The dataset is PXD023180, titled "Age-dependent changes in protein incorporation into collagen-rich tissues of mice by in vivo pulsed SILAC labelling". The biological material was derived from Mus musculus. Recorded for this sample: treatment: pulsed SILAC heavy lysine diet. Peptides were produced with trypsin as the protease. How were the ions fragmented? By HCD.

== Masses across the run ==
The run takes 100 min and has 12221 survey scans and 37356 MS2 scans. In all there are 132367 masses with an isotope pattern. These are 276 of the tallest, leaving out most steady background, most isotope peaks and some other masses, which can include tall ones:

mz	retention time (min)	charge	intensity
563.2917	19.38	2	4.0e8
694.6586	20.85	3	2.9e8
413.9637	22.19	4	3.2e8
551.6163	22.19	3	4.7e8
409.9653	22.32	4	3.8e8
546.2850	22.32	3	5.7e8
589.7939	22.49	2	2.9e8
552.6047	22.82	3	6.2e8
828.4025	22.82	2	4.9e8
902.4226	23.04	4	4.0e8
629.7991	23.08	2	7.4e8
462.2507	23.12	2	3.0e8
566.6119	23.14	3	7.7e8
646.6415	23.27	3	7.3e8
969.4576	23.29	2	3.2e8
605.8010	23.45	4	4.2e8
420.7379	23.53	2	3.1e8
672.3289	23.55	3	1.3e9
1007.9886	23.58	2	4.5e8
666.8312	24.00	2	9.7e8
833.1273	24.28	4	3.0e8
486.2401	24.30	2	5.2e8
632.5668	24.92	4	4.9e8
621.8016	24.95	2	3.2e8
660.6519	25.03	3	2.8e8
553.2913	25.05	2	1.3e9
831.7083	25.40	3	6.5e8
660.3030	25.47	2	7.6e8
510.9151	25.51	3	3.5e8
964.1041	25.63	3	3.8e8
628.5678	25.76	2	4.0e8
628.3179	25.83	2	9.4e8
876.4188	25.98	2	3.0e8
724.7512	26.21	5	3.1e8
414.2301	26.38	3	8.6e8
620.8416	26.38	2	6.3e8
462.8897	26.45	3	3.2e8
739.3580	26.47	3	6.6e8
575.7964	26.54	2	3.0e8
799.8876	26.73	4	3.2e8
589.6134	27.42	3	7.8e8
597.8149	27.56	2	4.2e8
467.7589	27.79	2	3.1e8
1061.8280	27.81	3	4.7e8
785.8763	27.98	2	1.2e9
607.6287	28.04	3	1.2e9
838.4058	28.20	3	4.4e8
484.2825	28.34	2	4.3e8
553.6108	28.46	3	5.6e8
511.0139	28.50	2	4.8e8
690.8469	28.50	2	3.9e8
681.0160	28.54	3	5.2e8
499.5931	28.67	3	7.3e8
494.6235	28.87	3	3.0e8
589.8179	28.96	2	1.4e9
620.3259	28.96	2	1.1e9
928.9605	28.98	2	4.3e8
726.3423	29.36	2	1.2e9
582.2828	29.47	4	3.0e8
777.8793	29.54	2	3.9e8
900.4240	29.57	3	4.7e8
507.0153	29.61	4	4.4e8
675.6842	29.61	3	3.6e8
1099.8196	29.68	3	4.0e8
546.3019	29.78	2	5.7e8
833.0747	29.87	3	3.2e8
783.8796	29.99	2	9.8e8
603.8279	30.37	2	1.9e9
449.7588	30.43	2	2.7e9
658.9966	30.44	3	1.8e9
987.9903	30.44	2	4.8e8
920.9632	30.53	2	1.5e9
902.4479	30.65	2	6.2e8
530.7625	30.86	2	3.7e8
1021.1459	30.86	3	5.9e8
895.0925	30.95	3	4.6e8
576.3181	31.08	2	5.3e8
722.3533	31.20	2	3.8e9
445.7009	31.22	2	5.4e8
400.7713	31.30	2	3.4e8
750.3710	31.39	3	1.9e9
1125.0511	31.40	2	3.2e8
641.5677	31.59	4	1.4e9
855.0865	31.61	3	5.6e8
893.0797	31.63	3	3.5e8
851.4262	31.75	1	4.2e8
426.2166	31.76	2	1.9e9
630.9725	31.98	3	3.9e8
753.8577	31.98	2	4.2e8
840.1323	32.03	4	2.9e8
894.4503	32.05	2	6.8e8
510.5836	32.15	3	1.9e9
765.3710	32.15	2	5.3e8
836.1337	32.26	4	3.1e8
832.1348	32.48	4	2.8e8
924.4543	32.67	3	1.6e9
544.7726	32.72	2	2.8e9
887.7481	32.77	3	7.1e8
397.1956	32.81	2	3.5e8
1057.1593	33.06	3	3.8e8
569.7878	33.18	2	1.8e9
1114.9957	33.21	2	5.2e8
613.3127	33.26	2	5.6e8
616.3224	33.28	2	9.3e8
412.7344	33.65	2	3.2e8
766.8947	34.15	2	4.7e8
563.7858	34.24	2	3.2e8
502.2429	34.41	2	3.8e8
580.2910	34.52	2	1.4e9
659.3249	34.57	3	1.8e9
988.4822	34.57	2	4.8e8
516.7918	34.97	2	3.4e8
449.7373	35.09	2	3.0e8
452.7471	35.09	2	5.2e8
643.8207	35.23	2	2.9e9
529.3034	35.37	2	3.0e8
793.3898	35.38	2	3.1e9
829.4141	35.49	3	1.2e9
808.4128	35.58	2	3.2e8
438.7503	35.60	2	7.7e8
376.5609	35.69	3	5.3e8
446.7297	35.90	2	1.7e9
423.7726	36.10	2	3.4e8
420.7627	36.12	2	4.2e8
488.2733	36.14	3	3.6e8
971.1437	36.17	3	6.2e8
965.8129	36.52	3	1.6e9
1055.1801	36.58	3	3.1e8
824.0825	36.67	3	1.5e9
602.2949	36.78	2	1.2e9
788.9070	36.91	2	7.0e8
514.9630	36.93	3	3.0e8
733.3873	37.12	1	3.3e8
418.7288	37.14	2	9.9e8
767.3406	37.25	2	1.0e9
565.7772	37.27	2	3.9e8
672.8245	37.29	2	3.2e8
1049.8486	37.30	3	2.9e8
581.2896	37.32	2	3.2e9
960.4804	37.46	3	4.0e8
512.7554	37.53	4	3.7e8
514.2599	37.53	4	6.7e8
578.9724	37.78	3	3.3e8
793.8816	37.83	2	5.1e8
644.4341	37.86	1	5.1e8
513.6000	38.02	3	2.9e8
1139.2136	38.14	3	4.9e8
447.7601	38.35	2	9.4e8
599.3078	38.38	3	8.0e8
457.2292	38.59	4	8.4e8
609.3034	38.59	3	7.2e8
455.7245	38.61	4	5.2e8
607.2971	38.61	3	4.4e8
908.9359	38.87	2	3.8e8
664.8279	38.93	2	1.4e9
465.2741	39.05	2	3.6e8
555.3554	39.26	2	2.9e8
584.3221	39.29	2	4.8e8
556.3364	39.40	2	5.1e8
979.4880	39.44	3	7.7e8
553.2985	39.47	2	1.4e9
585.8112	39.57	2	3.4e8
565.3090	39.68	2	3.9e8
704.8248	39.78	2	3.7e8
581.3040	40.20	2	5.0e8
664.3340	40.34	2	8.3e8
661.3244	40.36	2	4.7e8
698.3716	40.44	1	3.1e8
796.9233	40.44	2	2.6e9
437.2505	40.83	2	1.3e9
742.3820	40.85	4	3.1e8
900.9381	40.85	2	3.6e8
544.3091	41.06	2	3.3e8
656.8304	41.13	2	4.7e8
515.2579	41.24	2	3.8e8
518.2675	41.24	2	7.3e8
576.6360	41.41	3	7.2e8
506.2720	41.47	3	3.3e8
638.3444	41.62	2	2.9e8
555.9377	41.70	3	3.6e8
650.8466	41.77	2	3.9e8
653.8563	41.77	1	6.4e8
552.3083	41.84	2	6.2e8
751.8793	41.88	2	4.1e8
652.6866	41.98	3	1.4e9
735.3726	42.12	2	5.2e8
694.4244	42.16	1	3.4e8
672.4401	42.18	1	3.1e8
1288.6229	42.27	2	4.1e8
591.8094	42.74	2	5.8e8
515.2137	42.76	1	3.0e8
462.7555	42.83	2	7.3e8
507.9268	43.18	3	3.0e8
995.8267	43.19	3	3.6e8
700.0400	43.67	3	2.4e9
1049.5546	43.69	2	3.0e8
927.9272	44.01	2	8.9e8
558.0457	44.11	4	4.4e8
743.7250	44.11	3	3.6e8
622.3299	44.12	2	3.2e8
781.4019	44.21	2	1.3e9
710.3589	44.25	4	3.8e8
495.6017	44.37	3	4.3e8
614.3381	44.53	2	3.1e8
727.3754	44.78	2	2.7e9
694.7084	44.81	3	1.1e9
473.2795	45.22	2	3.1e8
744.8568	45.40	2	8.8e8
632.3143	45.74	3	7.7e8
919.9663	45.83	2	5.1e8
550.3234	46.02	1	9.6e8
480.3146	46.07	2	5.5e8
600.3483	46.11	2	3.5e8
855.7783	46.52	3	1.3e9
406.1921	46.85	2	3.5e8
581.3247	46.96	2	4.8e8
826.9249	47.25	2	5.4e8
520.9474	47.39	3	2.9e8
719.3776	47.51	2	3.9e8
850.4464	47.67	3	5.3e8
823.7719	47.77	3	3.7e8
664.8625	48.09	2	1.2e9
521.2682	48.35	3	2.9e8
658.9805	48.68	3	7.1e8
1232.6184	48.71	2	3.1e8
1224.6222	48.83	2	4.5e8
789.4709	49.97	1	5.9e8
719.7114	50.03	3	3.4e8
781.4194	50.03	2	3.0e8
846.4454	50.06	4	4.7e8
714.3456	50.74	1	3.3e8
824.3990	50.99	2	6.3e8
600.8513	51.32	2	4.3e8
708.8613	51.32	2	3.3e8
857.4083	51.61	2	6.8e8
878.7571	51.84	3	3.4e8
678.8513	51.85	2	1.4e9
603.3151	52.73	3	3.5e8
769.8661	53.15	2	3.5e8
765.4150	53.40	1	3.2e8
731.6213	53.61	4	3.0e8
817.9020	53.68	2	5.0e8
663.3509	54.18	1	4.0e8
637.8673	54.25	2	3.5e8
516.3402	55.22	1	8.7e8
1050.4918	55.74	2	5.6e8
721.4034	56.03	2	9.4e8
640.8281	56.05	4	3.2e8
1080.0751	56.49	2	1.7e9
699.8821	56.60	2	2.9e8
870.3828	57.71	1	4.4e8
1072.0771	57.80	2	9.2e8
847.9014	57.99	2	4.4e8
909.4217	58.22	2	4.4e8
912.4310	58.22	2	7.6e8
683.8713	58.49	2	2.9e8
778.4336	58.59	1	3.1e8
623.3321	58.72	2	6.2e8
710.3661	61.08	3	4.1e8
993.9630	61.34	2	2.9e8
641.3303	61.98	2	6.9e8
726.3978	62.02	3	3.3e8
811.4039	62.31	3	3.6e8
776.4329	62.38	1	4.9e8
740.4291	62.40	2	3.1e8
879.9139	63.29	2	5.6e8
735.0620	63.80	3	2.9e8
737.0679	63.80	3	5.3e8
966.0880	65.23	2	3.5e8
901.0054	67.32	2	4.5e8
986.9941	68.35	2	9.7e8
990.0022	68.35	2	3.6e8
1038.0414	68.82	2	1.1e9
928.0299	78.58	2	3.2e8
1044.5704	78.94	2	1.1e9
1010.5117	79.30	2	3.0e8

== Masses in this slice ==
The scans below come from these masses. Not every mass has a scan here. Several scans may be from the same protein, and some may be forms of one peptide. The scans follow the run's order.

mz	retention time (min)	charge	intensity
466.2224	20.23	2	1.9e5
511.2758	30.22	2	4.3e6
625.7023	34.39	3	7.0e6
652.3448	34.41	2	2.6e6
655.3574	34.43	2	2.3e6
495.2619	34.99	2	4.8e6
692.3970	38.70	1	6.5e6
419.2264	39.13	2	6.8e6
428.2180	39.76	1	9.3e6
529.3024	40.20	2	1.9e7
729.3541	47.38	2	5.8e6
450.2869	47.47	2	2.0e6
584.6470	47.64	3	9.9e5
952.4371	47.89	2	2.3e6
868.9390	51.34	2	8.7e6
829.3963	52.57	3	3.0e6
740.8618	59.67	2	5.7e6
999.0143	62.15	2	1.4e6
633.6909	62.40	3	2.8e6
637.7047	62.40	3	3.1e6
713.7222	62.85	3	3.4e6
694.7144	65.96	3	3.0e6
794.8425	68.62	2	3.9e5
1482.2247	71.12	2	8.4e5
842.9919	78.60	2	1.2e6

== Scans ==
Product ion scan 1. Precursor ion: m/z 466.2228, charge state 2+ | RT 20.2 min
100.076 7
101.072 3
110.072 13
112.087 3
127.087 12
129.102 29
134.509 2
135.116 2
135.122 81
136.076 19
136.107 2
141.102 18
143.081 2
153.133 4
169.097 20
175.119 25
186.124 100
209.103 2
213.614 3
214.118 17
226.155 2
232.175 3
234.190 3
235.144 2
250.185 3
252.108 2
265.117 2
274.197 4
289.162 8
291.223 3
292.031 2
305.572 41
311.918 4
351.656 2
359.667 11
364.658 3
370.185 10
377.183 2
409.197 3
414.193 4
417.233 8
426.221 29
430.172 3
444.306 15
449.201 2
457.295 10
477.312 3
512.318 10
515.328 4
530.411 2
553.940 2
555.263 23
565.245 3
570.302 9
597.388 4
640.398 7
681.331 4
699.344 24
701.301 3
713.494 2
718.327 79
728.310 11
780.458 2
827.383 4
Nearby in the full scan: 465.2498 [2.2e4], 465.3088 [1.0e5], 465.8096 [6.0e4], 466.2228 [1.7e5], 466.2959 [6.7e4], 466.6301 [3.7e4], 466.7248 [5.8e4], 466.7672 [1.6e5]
Putative IDs:
* NVYEHNR - 99%
Fragment assignments:
ion	m/z
a2	186.124
y5	718.327
y3	426.221
y1	175.119
y4	555.263
Imm-Y	136.076
b2	214.118
Imm-H	110.072
y5^2+	359.667
y2	289.162
y5-17	701.301
y6^2+	409.197
Imm-R-17	112.087
int YEH	430.172
b3	377.183
int HN	252.108

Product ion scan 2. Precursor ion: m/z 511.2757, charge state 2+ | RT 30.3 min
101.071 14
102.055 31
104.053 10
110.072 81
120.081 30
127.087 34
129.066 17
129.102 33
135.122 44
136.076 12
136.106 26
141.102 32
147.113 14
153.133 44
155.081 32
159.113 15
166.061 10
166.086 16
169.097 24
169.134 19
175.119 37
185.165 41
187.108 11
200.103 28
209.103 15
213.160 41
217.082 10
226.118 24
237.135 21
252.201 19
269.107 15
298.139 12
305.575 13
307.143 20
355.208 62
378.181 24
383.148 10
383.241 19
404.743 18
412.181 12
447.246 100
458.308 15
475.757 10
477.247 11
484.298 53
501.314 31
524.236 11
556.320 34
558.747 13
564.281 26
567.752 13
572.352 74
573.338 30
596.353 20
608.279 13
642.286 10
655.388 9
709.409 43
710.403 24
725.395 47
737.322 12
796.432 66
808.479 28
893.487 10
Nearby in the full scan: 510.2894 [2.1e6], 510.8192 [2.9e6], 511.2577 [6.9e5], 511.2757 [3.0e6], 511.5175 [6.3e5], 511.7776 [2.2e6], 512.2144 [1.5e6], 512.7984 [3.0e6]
Putative IDs:
* AGPAENVMVK(+6.02) - 99%
Fragment assignments:
ion	m/z
y8^2+	447.246
y7	796.432
y6	725.395
y1	153.133
y1-18	135.122
Imm-E	102.055
y1-17	136.106
b3	226.118
y5	596.353
y3	383.241
y2	252.201
b2	129.066
a2	101.071
int PAEN	412.181
int PAE	298.139
Imm-M	104.053
y9^2+	475.757
y8	893.487

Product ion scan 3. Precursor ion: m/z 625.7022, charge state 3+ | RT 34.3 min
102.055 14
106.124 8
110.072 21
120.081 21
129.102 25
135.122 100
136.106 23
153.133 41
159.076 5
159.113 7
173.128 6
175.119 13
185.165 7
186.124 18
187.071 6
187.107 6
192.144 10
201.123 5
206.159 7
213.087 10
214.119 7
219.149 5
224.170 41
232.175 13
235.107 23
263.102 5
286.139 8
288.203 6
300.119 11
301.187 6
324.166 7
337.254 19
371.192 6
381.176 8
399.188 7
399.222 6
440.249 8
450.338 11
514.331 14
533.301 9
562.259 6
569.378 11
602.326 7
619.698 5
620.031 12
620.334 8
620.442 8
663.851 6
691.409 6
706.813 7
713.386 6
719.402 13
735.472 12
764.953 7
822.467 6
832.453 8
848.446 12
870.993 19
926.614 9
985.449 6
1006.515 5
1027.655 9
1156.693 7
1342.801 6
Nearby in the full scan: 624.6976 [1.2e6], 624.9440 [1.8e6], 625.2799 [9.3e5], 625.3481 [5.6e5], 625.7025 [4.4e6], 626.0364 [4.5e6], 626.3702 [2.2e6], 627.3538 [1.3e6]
Putative IDs:
* K(+6.02)PDSVSVETGK(+6.02)DAVILAK(+6.02) - 99%
Fragment assignments:
ion	m/z
y1-18	135.122
y2	224.170
y1	153.133
y1-17	136.106
y3	337.254
y17^2+	870.993
Imm-E	102.055
y10^2+	514.331
b2	232.175
b7	719.402
b8	848.446
y7	735.472
precursor-17^3+	620.031
y4	450.338
int PDS	300.119
int PD	213.087
int GK(+6.02)	192.144
y9	926.614
b5	533.301
y10	1027.655
y6	620.442
int DAV	286.139
b6	620.334
y2-18	206.159
y11	1156.693
int PDSV	399.188
int SV-28	159.113
b6-18	602.326
y15^2+	764.953
b13^2+	663.851
y16^2+	822.467
b14^2+	713.386
int SV	187.107
int DAVI	399.222
a7	691.409
y13	1342.801
int DA	187.071
int TG	159.076
b10	1006.515
precursor-18^3+	619.698

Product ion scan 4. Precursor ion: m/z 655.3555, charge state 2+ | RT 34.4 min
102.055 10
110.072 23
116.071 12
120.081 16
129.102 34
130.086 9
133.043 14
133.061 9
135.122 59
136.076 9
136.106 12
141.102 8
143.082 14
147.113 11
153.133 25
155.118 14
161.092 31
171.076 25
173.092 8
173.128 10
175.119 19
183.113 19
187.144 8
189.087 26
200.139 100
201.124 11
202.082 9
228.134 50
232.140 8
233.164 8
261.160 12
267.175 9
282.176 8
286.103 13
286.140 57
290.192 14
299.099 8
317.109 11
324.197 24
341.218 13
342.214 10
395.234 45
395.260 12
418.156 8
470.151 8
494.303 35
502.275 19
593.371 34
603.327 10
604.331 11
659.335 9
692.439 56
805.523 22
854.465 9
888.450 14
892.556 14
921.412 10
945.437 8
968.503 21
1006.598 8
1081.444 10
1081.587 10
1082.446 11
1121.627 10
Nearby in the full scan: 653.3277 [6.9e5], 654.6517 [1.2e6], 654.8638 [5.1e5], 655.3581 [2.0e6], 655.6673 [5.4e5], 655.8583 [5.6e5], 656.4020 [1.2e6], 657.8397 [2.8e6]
Putative IDs:
* TSDNSIVVVAGNK(+6.02) - 99%
Fragment assignments:
ion	m/z
y1-18	135.122
y7	692.439
int VAG	228.134
y4	395.234
y5	494.303
y6	593.371
a2	161.092
b2	189.087
b2-18	171.076
y1	153.133
y3	324.197
y8	805.523
b10-18	968.503
y9	892.556
b3-18	286.103
y1-17	136.106
int SDN	317.109
y11	1121.627
y2	267.175
b4	418.156
y10	1006.598
int SDN-18	299.099

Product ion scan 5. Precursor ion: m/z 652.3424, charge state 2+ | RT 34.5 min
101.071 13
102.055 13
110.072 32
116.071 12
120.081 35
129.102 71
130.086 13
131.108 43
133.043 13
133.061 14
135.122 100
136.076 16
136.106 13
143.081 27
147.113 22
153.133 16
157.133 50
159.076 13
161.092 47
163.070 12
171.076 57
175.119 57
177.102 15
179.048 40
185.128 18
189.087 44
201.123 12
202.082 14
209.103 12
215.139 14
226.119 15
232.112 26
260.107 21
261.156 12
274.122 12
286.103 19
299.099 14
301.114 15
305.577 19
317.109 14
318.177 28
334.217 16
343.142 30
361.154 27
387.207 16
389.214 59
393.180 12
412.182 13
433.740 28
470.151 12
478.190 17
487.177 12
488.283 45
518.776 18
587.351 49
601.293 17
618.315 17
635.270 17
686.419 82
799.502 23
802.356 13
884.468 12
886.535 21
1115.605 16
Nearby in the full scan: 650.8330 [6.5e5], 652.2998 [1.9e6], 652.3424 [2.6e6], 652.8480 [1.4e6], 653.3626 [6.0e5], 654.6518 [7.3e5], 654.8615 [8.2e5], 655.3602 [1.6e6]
Compared with scan 4, this peptide measures about 6.03 Da lighter. Shared peaks include that scan's b2. Shifted by that mass: that scan's y2 to 261.156, y3 to 318.177, y4 to 389.214, y5 to 488.283, y6 to 587.351.
Putative IDs:
* TSDNSIVVVAGNK - 90%
Fragment assignments:
ion	m/z
y7	686.419
y1-18	129.102
y4	389.214
b2-18	171.076
y6	587.351
a2	161.092
y5	488.283
b2	189.087
y3	318.177
y8	799.502
y1	147.113
y9	886.535
b3-18	286.103
y11	1115.605
int SDN	317.109
int SDN-18	299.099
y1-17	130.086
y2	261.156
b5-18	487.177

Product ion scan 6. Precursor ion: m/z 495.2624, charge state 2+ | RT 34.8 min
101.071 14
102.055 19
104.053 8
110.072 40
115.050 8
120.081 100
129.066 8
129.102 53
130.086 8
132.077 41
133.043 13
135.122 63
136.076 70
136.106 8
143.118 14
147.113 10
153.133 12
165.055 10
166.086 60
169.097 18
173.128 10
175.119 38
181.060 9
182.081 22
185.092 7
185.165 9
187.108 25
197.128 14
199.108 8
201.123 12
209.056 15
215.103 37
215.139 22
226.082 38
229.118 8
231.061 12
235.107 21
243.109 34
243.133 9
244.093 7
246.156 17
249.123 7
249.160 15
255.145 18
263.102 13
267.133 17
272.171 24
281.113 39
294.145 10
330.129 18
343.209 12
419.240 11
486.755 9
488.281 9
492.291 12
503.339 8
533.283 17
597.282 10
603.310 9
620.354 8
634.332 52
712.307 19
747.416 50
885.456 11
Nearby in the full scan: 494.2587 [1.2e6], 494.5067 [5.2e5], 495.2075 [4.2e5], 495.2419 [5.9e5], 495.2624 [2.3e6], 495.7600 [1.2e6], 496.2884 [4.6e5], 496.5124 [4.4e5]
Putative IDs:
* NQLTNFPR - 99%
Fragment assignments:
ion	m/z
Imm-F	120.081
y5	634.332
y6	747.416
b2-17	226.082
y1	175.119
b2	243.109
y2	272.171
y2-17	255.145
y4	533.283
Imm-Q	101.071
y3	419.240

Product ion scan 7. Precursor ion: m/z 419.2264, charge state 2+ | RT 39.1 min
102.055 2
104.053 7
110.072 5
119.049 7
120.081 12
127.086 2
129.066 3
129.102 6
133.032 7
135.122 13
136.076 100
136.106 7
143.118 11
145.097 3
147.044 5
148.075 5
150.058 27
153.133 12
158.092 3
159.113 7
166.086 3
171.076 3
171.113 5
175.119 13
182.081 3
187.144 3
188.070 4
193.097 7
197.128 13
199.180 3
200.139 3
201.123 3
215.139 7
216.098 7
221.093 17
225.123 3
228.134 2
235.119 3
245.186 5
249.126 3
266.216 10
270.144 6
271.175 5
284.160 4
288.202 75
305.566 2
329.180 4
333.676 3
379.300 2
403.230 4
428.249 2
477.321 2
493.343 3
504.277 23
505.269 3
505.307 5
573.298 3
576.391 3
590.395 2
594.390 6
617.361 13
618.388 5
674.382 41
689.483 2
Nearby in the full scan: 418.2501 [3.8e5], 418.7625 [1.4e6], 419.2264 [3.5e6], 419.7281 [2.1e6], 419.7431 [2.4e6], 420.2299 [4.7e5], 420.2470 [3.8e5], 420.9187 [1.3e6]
Putative IDs:
* YGITDLR - 99%
Fragment assignments:
ion	m/z
Imm-Y	136.076
y2	288.202
y6	674.382
y4	504.277
b2	221.093
int IT-18	197.128
y1	175.119
y5	617.361
int GI-28	143.118
a2	193.097
int IT	215.139
int GI	171.113
y2-17	271.175
y3	403.230
y6-17^2+	329.180
y1-17	158.092
int IT-28	187.144

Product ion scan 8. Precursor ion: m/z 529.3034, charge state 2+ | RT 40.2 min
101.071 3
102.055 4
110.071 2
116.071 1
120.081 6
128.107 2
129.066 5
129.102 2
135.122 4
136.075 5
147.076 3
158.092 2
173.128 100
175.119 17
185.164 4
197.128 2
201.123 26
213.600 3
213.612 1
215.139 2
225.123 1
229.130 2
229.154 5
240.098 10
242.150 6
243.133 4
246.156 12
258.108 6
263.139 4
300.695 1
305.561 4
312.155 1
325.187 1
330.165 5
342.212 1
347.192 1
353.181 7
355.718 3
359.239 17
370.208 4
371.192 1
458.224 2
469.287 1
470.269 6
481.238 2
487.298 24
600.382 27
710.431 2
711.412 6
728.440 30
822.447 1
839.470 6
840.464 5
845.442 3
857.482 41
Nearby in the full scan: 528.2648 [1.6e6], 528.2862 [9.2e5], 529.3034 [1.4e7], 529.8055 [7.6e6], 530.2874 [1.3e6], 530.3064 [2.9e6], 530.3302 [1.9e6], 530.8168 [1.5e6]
Putative IDs:
* SLEQLQLAR - 99%
Fragment assignments:
ion	m/z
a2	173.128
y7	857.482
y6	728.440
y5	600.382
b2	201.123
y4	487.298
y1	175.119
y3	359.239
y2	246.156
int EQ-18	240.098
int LEQ-18	353.181
int QL	242.150
int EQ	258.108
y7-18	839.470
y6-17	711.412
y4-17	470.269
b3	330.165
y7-17	840.464
Imm-E	102.055
int LE	243.133
int QLQ	370.208
Imm-Q	101.071
int LE-28	215.139
b4	458.224
y1-17	158.092
y2-17	229.130
y4-18	469.287
int LE-18	225.123
y5^2+	300.695
y3-17	342.212
b3-18	312.155
int LEQ	371.192

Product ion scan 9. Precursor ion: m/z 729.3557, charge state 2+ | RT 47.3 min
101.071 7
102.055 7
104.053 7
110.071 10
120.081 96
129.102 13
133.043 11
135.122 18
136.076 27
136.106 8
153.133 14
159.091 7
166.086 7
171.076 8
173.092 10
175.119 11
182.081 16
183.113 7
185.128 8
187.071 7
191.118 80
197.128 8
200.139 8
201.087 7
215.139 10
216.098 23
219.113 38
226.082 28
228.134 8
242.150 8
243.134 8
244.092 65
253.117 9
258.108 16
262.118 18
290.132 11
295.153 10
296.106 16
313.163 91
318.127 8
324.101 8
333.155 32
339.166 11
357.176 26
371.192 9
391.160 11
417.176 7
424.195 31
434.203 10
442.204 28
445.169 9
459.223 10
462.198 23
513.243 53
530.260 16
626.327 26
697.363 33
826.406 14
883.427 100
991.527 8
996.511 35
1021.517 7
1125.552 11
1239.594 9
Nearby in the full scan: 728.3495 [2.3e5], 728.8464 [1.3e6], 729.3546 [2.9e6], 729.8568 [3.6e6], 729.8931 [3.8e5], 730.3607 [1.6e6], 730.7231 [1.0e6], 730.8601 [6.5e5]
Putative IDs:
* AFNELGEALAEC(+57.02)K(+6.02) - 99%
Fragment assignments:
ion	m/z
y8	883.427
Imm-F	120.081
y2	313.163
a2	191.118
int NE	244.092
y4	513.243
b2	219.113
y9	996.511
y6	697.363
b3	333.155
y3-18	424.195
int NE-18	226.082
y3	442.204
int NEL	357.176
y5	626.327
int NE-28	216.098
b4	462.198
y1-18	135.122
int FN	262.118
int GEA	258.108
y1	153.133
y7	826.406
int FNE	391.160
Imm-C(cam)	133.043
y10	1125.552
int NEL-18	339.166
a4	434.203
int EA-28	173.092
int EL-28	215.139
y2-18	295.153
y11	1239.594
int LGEA	371.192
b4-17	445.169
int EL	243.134
int AL	185.128
y1-17	136.106
int EA	201.087
Imm-E	102.055
int GE	187.071

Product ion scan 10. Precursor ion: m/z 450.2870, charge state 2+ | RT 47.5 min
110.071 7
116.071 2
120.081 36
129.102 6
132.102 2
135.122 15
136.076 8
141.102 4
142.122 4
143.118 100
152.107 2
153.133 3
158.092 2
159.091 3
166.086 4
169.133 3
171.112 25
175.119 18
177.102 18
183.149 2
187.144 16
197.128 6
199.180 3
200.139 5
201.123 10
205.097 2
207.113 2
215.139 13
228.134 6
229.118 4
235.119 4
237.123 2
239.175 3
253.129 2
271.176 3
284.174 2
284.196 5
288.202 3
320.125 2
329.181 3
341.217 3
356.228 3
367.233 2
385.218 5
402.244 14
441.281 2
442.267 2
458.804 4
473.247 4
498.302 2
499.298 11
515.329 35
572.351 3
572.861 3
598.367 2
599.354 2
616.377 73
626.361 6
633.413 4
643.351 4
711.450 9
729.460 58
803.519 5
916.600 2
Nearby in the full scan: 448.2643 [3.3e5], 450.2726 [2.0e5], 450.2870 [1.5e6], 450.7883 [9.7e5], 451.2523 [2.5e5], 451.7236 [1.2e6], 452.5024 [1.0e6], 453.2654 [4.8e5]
Putative IDs:
* GILTLNIR - 99%
Fragment assignments:
ion	m/z
a2	143.118
y5	616.377
y6	729.460
y4	515.329
b2	171.112
y1	175.119
int LT-28	187.144
y3	402.244
int LT	215.139
y6-18	711.450
int LT-18	197.128
int LN	228.134
int LN-28	200.139
y3-17	385.218
b3	284.196
y2	288.202
int TLN	329.181
y6-18^2+	356.228
y2-17	271.176
int LNI	341.217
int LTLN	442.267
precursor-18^2+	441.281
y1-17	158.092
y5-18	598.367
y4-17	498.302
y5-17	599.354
b4-18	367.233

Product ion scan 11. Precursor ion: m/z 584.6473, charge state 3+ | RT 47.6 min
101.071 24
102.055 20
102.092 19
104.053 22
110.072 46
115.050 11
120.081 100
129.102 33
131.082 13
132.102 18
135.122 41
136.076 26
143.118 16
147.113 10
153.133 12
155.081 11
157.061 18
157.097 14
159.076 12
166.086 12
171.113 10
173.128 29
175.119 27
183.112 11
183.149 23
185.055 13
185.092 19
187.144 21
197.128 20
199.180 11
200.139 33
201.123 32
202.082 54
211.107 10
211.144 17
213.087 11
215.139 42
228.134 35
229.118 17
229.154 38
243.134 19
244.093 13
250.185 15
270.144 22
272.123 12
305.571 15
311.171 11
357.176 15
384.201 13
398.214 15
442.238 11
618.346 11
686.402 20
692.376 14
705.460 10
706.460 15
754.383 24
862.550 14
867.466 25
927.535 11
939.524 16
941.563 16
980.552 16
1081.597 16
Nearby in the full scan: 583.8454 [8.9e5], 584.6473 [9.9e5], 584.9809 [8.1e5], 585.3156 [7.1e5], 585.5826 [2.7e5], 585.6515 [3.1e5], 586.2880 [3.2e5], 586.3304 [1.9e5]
Putative IDs:
* SNLENLTLLDLQHNK - 99%
Fragment assignments:
ion	m/z
b2	202.082
Imm-H	110.072
y1-18	129.102
y7	867.466
Imm-Q	101.071
y6	754.383
Imm-E	102.055
y8	980.552
y9	1081.597
y3	398.214
b2-17	185.055
y2^2+	131.082
y1	147.113

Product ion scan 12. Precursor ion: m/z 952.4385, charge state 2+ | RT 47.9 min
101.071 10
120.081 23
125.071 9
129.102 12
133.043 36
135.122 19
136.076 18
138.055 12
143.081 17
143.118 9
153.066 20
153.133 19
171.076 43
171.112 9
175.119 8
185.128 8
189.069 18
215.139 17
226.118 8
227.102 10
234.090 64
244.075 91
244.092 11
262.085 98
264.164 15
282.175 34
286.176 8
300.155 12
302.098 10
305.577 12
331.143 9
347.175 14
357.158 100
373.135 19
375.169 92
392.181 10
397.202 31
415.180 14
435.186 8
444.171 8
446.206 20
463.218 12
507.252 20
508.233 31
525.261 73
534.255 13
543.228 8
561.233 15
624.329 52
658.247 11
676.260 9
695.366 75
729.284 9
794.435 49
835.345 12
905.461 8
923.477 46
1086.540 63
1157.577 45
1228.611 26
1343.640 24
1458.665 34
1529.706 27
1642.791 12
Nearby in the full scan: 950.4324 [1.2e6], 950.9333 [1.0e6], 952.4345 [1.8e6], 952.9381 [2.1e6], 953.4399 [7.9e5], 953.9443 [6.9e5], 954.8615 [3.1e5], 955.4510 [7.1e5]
Putative IDs:
* C(+57.02)TLADDAAYEVAVQDEK(+6.02) - 99%
Fragment assignments:
ion	m/z
b3-18	357.158
b2	262.085
b3	375.169
b2-18	244.075
y6	695.366
y4	525.261
a2	234.090
y9	1086.540
y5	624.329
y7	794.435
y8	923.477
y10	1157.577
a1	133.043
y2	282.175
y13	1458.665
y3	397.202
y4-17	508.233
y14	1529.706
y11	1228.611
y12	1343.640
b4	446.206
y4-18	507.252
int QDE	373.135
y1-18	135.122
y1	153.133
Imm-Y	136.076
int TL	215.139
int AA	143.081
b5	561.233
y2-18	264.164
int LADD	415.180
a3	347.175
y15	1642.791
int AYEV	463.218
int LAD	300.155
b6-18	658.247
int QD	244.092
int ADD	302.098
Imm-Q	101.071
int YEV	392.181
int VA-28	143.118
b7-18	729.284
int VA	171.112
b6	676.260
int LA	185.128
y8-18	905.461
int TLA	286.176
int AAYE	435.186
b5-18	543.228

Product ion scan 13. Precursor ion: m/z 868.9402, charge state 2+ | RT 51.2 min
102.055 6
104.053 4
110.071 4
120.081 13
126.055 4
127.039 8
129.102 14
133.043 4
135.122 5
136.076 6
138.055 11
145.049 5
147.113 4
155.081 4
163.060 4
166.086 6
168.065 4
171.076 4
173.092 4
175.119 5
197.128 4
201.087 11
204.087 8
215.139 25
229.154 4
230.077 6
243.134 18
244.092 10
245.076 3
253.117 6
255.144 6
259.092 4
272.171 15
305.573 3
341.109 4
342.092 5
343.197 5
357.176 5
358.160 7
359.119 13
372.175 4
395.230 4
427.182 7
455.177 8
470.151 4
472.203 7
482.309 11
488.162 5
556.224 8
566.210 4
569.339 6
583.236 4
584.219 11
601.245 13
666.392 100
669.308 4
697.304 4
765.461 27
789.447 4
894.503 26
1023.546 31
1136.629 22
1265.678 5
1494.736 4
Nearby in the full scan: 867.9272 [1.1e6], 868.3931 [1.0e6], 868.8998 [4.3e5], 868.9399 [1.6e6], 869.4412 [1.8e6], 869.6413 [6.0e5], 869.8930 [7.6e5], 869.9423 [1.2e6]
Putative IDs:
* LEDNELEEVPSPLPR - 99%
Fragment assignments:
ion	m/z
y6	666.392
y9	1023.546
y7	765.461
y8	894.503
a2	215.139
y10	1136.629
b2	243.134
y2	272.171
b5	601.245
int EDN	359.119
y4	482.309
b5-17	584.219
int NE	244.092
b4-17	455.177
b3	358.160
b4	472.203
int DN	230.077
Imm-E	102.055
y2-17	255.144
y5	569.339
int NEL	357.176
y1	175.119
int EDNE	488.162
y11	1265.678
y13	1494.736
int EDN-18	341.109
int PSPL	395.230
int VP	197.128
b5-18	583.236
b6-17	697.304
int ELE	372.175
int EE	259.092
int ED	245.076

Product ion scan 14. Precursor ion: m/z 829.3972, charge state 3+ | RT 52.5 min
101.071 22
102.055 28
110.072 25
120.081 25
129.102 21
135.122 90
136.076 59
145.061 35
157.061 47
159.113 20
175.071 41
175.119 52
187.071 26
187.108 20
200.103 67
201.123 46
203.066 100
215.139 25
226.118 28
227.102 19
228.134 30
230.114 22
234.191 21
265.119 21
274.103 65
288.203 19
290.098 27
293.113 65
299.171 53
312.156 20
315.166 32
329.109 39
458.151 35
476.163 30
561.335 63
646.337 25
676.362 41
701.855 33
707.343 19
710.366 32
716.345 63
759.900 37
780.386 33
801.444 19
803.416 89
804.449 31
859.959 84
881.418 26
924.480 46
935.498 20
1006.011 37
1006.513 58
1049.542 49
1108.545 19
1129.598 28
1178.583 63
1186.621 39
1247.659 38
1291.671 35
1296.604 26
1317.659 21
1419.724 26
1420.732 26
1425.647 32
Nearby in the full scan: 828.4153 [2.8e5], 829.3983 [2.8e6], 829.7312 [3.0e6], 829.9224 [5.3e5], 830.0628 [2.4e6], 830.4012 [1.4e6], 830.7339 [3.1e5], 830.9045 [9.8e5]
Putative IDs:
* SDSGEYELSVQIENMKDTATIR - 99%
Fragment assignments:
ion	m/z
b2	203.066
y14^2+	803.416
y15^2+	859.959
int EY	293.113
int SGE	274.103
y10	1178.583
y5	561.335
Imm-Y	136.076
y17^2+ isotope	1006.513
y1	175.119
y9	1049.542
int LS	201.123
y16^2+	924.480
a2	175.071
y6	676.362
b4-18	329.109
y13^2+	759.900
y17^2+	1006.011
int SG	145.061
y11	1291.671
b5-18	458.151
y12-17^2+	701.855
y12^2+	710.366
int SVQ	315.166
int VQ	228.134
b5	476.163
Imm-E	102.055
b3	290.098
y12 isotope	1420.732
int GE	187.071
y12	1419.724
y11^2+	646.337
int TI	215.139
Imm-Q	101.071
int EY-28	265.119
y8	935.498
int SV	187.108
int SV-28	159.113
y2	288.203

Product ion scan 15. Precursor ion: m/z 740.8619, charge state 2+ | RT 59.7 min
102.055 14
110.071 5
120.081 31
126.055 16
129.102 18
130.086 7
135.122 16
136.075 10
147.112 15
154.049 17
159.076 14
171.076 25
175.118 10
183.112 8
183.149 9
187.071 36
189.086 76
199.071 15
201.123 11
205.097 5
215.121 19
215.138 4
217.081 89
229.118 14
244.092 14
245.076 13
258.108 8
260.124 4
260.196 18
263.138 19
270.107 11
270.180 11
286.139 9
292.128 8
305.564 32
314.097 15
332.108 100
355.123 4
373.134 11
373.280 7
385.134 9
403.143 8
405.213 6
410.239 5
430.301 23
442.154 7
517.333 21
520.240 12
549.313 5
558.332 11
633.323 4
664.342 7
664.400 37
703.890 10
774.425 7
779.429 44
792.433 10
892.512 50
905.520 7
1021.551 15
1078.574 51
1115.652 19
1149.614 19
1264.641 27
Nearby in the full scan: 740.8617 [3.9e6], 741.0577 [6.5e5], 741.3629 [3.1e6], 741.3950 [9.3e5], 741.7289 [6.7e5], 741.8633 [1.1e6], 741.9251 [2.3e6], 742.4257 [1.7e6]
Putative IDs:
* SEDAGELDFSGLLK - 99%
Fragment assignments:
ion	m/z
b3	332.108
b2	217.081
a2	189.086
y10	1078.574
y8	892.512
y7	779.429
y6	664.400
int DA	187.071
Imm-F	120.081
y12	1264.641
y4	430.301
y5	517.333
y11	1149.614
y1-18	129.102
y2	260.196
y1	147.112
y9	1021.551
b2-18	199.071
b3-18	314.097
int DA-28	159.076
int DAG	244.092
Imm-E	102.055
int LD	229.118
int ED	245.076
int LD-28	201.123
int EDAG	373.134
b4-18	385.134
b4	403.143
int AGE	258.108
int FSG	292.128
b5-18	442.154
y3	373.280
y1-17	130.086
int FSGL	405.213

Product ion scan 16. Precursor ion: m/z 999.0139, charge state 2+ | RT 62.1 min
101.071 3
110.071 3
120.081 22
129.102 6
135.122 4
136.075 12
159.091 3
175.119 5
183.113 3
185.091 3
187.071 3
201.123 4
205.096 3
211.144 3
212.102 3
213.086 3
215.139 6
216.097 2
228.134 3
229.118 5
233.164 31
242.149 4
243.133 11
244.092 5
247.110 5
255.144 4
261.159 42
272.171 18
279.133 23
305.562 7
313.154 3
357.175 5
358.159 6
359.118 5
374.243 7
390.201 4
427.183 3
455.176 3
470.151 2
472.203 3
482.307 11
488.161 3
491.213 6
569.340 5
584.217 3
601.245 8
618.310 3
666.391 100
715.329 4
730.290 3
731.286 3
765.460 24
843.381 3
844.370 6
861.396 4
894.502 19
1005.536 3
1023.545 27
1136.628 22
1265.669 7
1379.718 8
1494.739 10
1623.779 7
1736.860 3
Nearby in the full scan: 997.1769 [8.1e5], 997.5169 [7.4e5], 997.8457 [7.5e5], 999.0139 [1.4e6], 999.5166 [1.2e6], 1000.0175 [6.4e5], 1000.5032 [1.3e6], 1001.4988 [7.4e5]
Against scan 13, this peptide measures about 260.15 Da heavier. Recurring here: that scan's y5, y6, y7, y8, y9, y10, y11 and y13. Shifted by that mass: scan 13's b3 to 618.310 (b5 here), b5 to 861.396 (b7 here).
Putative IDs:
* LFLEDNELEEVPSPLPR - 99%
Fragment assignments:
ion	m/z
y6	666.391
b2	261.159
a2	233.164
y9	1023.545
y7	765.460
y10	1136.628
Imm-F	120.081
y8	894.502
y2	272.171
int LE	243.133
y4	482.307
y13	1494.739
y12	1379.718
b3	374.243
y14	1623.779
y11	1265.669
b7-17	844.370
int LED	358.159
int LE-28	215.139
int EDN	359.118
y1	175.119
int NEL	357.175
int EV	229.118
y5	569.340
int NE	244.092
b7	861.396
b6-17	715.329
int EV-28	201.123
y2-17	255.144
int FLE	390.201
int LEDN	472.203
y9-18	1005.536
int PL	211.144
b7-18	843.381
int EDNE	488.161
b5	618.310
int PS	185.091
y15	1736.860
int NE-28	216.097

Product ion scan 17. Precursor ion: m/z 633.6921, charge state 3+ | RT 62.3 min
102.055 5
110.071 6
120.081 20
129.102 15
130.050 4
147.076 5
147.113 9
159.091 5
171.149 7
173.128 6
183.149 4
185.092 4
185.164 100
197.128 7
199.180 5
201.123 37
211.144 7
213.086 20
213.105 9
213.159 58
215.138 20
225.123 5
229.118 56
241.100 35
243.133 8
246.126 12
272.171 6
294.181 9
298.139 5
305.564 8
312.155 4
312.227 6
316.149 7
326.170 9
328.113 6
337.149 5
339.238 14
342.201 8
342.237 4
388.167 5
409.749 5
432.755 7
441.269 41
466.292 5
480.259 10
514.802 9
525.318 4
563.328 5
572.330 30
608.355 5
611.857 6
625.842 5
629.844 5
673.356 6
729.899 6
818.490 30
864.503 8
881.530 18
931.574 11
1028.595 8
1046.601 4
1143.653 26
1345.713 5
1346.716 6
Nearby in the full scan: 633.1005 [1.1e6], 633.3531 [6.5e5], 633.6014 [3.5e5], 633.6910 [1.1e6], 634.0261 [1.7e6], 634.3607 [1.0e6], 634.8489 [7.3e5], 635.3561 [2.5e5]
Putative IDs:
* LVVEISDPDLPLKWFK - 99%
Fragment assignments:
ion	m/z
a2	185.164
b2	213.159
int VE	229.118
b4	441.269
int IS	201.123
y6	818.490
y9^2+	572.330
y9	1143.653
Imm-F	120.081
int DP	213.086
int EI-28	215.138
y1-18	129.102
int PLK	339.238
y7	931.574
y3	480.259
int PDL	326.170
y1	147.113
y8-18^2+	514.802
y2	294.181
y8-18	1028.595
int VEI	342.201
int EI	243.133
int LP	211.144
int ISD	316.149
y11^2+	673.356
int IS-28	173.128
int DPD	328.113
y12^2+	729.899
y11 isotope	1346.716
b3	312.227
Imm-W	159.091
int ISD-18	298.139
y7^2+	466.292
y11	1345.713
Imm-E	102.055
y4	608.355
y9-18^2+	563.328
y10^2+	629.844
int EI-18	225.123
y6^2+	409.749
int DP-28	185.092
int PLKW	525.318
y8	1046.601
int LP-28	183.149

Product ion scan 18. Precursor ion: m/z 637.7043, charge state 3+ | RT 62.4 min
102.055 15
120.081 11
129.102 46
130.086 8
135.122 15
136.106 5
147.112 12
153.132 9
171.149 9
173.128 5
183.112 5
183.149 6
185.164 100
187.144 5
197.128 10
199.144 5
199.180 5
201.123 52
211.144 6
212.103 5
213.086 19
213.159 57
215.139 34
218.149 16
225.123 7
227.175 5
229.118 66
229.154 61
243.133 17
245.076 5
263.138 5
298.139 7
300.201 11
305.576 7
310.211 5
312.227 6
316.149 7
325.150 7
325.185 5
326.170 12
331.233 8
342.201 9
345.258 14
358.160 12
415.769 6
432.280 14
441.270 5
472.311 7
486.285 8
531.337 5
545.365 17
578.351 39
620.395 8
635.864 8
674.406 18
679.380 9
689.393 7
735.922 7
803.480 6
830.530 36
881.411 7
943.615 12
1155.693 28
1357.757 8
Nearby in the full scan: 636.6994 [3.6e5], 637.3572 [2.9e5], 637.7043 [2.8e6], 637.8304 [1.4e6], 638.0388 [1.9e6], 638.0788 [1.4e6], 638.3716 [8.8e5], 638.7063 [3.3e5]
Compared with scan 17, this peptide measures about 12.04 Da heavier. The peaks in common include that scan's b2, b3 and b4. Shifted by that mass, divided by the ion's charge: scan 17's y4 to 620.395, y6 to 830.530, y6^2+ to 415.769, y7 to 943.615, y7^2+ to 472.311.
Putative IDs:
* LVVEISDPDLPLK(+6.02)WFK(+6.02) - 99%
Fragment assignments:
ion	m/z
a2	185.164
b2	213.159
y9^2+	578.351
y6	830.530
y9	1155.693
y1-18	135.122
Imm-E	102.055
int PLK(+6.02)	345.258
y7	943.615
int PDL	326.170
y2	300.201
Imm-F	120.081
y1	153.132
y11^2+	679.380
int VEI	342.201
y10^2+	635.864
y11	1357.757
y4	620.395
int ISD-18	298.139
y7^2+	472.311
y12^2+	735.922
int ISD	316.149
y6^2+	415.769
b3	312.227
int PLK(+6.02)W	531.337
b4	441.270
y1-17	136.106

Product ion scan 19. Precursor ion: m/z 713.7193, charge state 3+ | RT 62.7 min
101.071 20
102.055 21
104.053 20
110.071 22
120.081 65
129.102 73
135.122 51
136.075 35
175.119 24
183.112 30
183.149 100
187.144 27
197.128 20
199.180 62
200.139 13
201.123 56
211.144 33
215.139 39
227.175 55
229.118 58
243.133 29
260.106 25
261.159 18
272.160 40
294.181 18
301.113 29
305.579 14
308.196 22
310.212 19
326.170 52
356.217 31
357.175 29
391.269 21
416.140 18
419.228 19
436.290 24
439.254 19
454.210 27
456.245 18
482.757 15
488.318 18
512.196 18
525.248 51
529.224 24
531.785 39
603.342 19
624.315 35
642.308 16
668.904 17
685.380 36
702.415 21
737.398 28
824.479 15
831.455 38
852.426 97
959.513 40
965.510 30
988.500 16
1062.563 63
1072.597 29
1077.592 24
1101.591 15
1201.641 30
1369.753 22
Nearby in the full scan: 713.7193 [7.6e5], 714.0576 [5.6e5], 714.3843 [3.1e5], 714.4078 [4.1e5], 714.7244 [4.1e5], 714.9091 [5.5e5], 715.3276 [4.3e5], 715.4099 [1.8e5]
Putative IDs:
* LDGNEIKPPIPIDLVAC(+57.02)FK - 99%
Fragment assignments:
ion	m/z
y7	852.426
y1-18	129.102
Imm-F	120.081
y9	1062.563
b2	229.118
a2	201.123
int PID	326.170
y4	525.248
y9^2+	531.785
y12^2+	685.380
y5	624.315
y8	965.510
int GNE	301.113
int NEI	357.175
y6	737.398
y3	454.210
b10	1077.592
int IKPP	436.290
b5	529.224
y12	1369.753
int PPI	308.196
Imm-E	102.055
int IPID	439.254
int DGNE	416.140
y2	294.181
b5-17	512.196
b6	642.308
b9^2+	482.757

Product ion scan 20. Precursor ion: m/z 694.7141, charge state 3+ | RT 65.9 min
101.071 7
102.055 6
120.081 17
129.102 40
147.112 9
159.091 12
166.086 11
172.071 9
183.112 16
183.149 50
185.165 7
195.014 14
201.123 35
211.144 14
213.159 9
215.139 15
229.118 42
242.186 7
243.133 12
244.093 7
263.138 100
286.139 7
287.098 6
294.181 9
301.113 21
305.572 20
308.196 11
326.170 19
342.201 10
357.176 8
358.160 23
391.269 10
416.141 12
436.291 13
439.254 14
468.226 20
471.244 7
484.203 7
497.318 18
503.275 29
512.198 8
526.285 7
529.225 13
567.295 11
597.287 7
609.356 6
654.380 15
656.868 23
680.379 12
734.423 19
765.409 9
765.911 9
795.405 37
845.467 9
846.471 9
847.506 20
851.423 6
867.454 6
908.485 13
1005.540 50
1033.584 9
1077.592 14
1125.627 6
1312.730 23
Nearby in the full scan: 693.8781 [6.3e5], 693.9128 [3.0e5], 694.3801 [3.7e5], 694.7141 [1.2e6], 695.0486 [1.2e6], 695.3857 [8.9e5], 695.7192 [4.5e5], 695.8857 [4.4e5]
Relative to scan 19, this peptide measures about 57.02 Da lighter. The peaks in common include scan 19's b2, b5, b10 and y2. Moved by the same mass: that scan's y4 to 468.226, y5 to 567.295, y6 to 680.379, y7 to 795.405, y8 to 908.485.
Putative IDs:
* LDGNEIKPPIPIDLVACFK - 99%
Fragment assignments:
ion	m/z
y9	1005.540
b2	229.118
y1-18	129.102
y7	795.405
a2	201.123
y9^2+	503.275
y12^2+	656.868
y12	1312.730
int GNE	301.113
y4	468.226
int PID	326.170
Imm-F	120.081
int IPID	439.254
b10	1077.592
y8	908.485
int IKPP	436.291
b5	529.225
y6	680.379
int DGNE	416.141
y5	567.295
int PPI	308.196
int IDL	342.201
y1	147.112
y2	294.181
int NEI	357.176
b5-17	512.198
b3	286.139
int PIDLVA	609.356
b8	867.454
Imm-E	102.055
int DGN	287.098

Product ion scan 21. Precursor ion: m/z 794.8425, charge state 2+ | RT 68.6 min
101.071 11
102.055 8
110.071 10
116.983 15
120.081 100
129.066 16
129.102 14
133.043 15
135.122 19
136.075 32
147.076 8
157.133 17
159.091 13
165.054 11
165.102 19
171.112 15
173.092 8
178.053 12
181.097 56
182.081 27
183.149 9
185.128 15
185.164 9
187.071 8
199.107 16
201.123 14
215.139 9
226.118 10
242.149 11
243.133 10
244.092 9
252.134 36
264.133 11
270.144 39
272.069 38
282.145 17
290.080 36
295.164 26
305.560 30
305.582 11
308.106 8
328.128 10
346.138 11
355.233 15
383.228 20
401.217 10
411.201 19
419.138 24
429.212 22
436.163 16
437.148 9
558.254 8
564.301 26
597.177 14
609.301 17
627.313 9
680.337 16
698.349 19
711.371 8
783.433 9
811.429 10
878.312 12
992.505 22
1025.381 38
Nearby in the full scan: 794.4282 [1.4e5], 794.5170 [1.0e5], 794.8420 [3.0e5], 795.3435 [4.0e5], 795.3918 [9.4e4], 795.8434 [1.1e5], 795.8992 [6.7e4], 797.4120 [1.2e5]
Putative IDs:
* EC(+57.02)FC(+57.02)PPSFPTALY - 99%
Fragment assignments:
ion	m/z
Imm-F	120.081
int PTA	270.144
b8	1025.381
b2-18	272.069
int PTA-18	252.134
b2	290.080
Imm-Y	136.075
y1	182.081
y2	295.164
y5	564.301
b3-18	419.138
y9	992.505
int PPSF	429.212
int PTAL	383.228
int PPS	282.145
Imm-C(cam)	133.043
b4	597.177
b7	878.312
int PPS-18	264.133
int PPSFPT	627.313
b3	437.148
y6	711.371
a1	102.055

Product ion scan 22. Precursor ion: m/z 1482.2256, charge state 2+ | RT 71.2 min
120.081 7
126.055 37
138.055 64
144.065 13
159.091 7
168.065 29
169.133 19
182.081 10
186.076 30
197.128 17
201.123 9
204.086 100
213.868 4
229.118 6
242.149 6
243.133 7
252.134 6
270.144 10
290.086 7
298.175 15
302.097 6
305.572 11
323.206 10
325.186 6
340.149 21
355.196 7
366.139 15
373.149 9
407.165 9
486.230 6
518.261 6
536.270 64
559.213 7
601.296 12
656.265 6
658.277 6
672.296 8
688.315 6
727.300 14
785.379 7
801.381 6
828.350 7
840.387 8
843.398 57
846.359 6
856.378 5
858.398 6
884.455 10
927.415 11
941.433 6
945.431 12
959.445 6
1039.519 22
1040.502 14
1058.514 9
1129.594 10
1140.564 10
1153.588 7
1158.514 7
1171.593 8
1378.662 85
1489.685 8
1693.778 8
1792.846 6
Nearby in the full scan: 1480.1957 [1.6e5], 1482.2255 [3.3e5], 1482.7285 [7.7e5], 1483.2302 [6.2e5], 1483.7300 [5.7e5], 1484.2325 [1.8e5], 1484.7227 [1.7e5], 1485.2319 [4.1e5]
Putative IDs:
* VTSVGEDWAILVWEPPKYDGGQPVTGY - 90%
Fragment assignments:
ion	m/z
y13	1378.662
y5	536.270
y3	340.149
int PVT	298.175
b10-18	1040.502
b9	945.431
int PPKYD	601.296
b9-18	927.415
y1	182.081
b3-18	270.144
int PPK	323.206
b2	201.123
b10	1058.514
int DWA	373.149
y15	1693.778
y14-18	1489.685
b11	1171.593
Imm-W	159.091
int PVTG	355.196
b11-18	1153.588
y16	1792.846
b7	688.315
int DWAI	486.230
y5-18	518.261
int QPV	325.186
int GED	302.097
b8-18	856.378

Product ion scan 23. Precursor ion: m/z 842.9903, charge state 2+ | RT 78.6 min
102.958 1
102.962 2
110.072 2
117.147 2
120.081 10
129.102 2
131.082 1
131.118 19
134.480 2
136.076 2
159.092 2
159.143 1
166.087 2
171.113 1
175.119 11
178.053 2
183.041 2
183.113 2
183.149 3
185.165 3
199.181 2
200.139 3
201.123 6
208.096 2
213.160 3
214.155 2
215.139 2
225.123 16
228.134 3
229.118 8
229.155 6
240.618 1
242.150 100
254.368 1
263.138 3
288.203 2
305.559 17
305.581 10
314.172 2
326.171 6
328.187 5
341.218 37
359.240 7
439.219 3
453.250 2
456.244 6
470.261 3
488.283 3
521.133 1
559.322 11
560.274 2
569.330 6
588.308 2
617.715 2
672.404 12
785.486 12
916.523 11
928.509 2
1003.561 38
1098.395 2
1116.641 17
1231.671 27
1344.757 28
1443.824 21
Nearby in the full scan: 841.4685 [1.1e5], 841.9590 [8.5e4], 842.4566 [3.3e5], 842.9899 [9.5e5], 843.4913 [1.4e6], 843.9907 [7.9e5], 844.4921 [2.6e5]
Putative IDs:
* IQVIDISMILAEAIR - 85%
* IQVIDIAM(+15.99)ILAEAIR - 15%
More than one sequence is compatible with the scan.
Fragment assignments for the first candidate:
ion	m/z
b2	242.150
y9	1003.561
b3	341.218
y12	1344.757
y11	1231.671
y13	1443.824
y10	1116.641
b2-17	225.123
y7	785.486
y6	672.404
y5	559.322
y1	175.119
y8	916.523
int ID	229.118
y3	359.240
b5	569.330
int QVID	456.244
int IS	201.123
int VID	328.187
int QV	228.134
int VI-28	185.165
int VI	213.160
int QV-28	200.139
y4	488.283
y2	288.203
int IS-18	183.113
a2	214.155
int LAE	314.172

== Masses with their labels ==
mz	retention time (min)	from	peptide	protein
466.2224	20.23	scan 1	NVYEHNR	Mybpc2
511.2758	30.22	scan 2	AGPAENVMVK(+6.02)	Mybpc2
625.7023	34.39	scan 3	K(+6.02)PDSVSVETGK(+6.02)DAVILAK(+6.02)	Mybpc2
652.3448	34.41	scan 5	TSDNSIVVVAGNK	Mybpc2
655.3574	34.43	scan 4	TSDNSIVVVAGNK(+6.02)	Mybpc2
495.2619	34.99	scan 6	NQLTNFPR	Kera
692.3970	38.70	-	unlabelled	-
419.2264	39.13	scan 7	YGITDLR	Mybpc2
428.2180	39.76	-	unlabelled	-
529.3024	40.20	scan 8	SLEQLQLAR	Kera
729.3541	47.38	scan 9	AFNELGEALAEC(+57.02)K(+6.02)	Mybpc2
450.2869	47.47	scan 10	GILTLNIR	Mybpc2
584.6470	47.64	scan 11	SNLENLTLLDLQHNK	Kera
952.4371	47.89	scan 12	C(+57.02)TLADDAAYEVAVQDEK(+6.02)	Mybpc2
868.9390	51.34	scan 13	LEDNELEEVPSPLPR	Kera
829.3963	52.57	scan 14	SDSGEYELSVQIENMKDTATIR	Mybpc2
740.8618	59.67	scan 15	SEDAGELDFSGLLK	Mybpc2
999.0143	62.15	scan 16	LFLEDNELEEVPSPLPR	Kera
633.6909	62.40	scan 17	LVVEISDPDLPLKWFK	Mybpc2
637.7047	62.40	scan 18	LVVEISDPDLPLK(+6.02)WFK(+6.02)	Mybpc2
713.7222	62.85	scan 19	LDGNEIKPPIPIDLVAC(+57.02)FK	Kera
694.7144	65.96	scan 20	LDGNEIKPPIPIDLVACFK	Kera
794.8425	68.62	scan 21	EC(+57.02)FC(+57.02)PPSFPTALY	Kera
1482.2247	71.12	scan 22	VTSVGEDWAILVWEPPKYDGGQPVTGY	Mybpc2
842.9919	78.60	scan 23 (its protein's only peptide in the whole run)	IQVIDISMILAEAIR	Prps1 (or a close relative) (rests on one peptide)

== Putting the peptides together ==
- Scans 1, 2, 3, 4, 5, 7, 9, 10, 12, 14, 15, 17, 18 and 22: 12 peptides of Myosin-binding protein C, fast-type (Mybpc2, Q5XKE0). These scans cover residues 53-70, 172-185, 228-234, 271-286, 313-329, 544-556, 642-668, 900-921, 928-937, 976-982, 1096-1103 and 1117-1129 of its 1136 residues.
- Scans 6, 8, 11, 13, 16, 19, 20 and 21: 7 peptides of Keratocan (Kera, O35367). These scans cover residues 46-58, 127-152, 164-178, 273-280 and 326-344 of its 351 residues.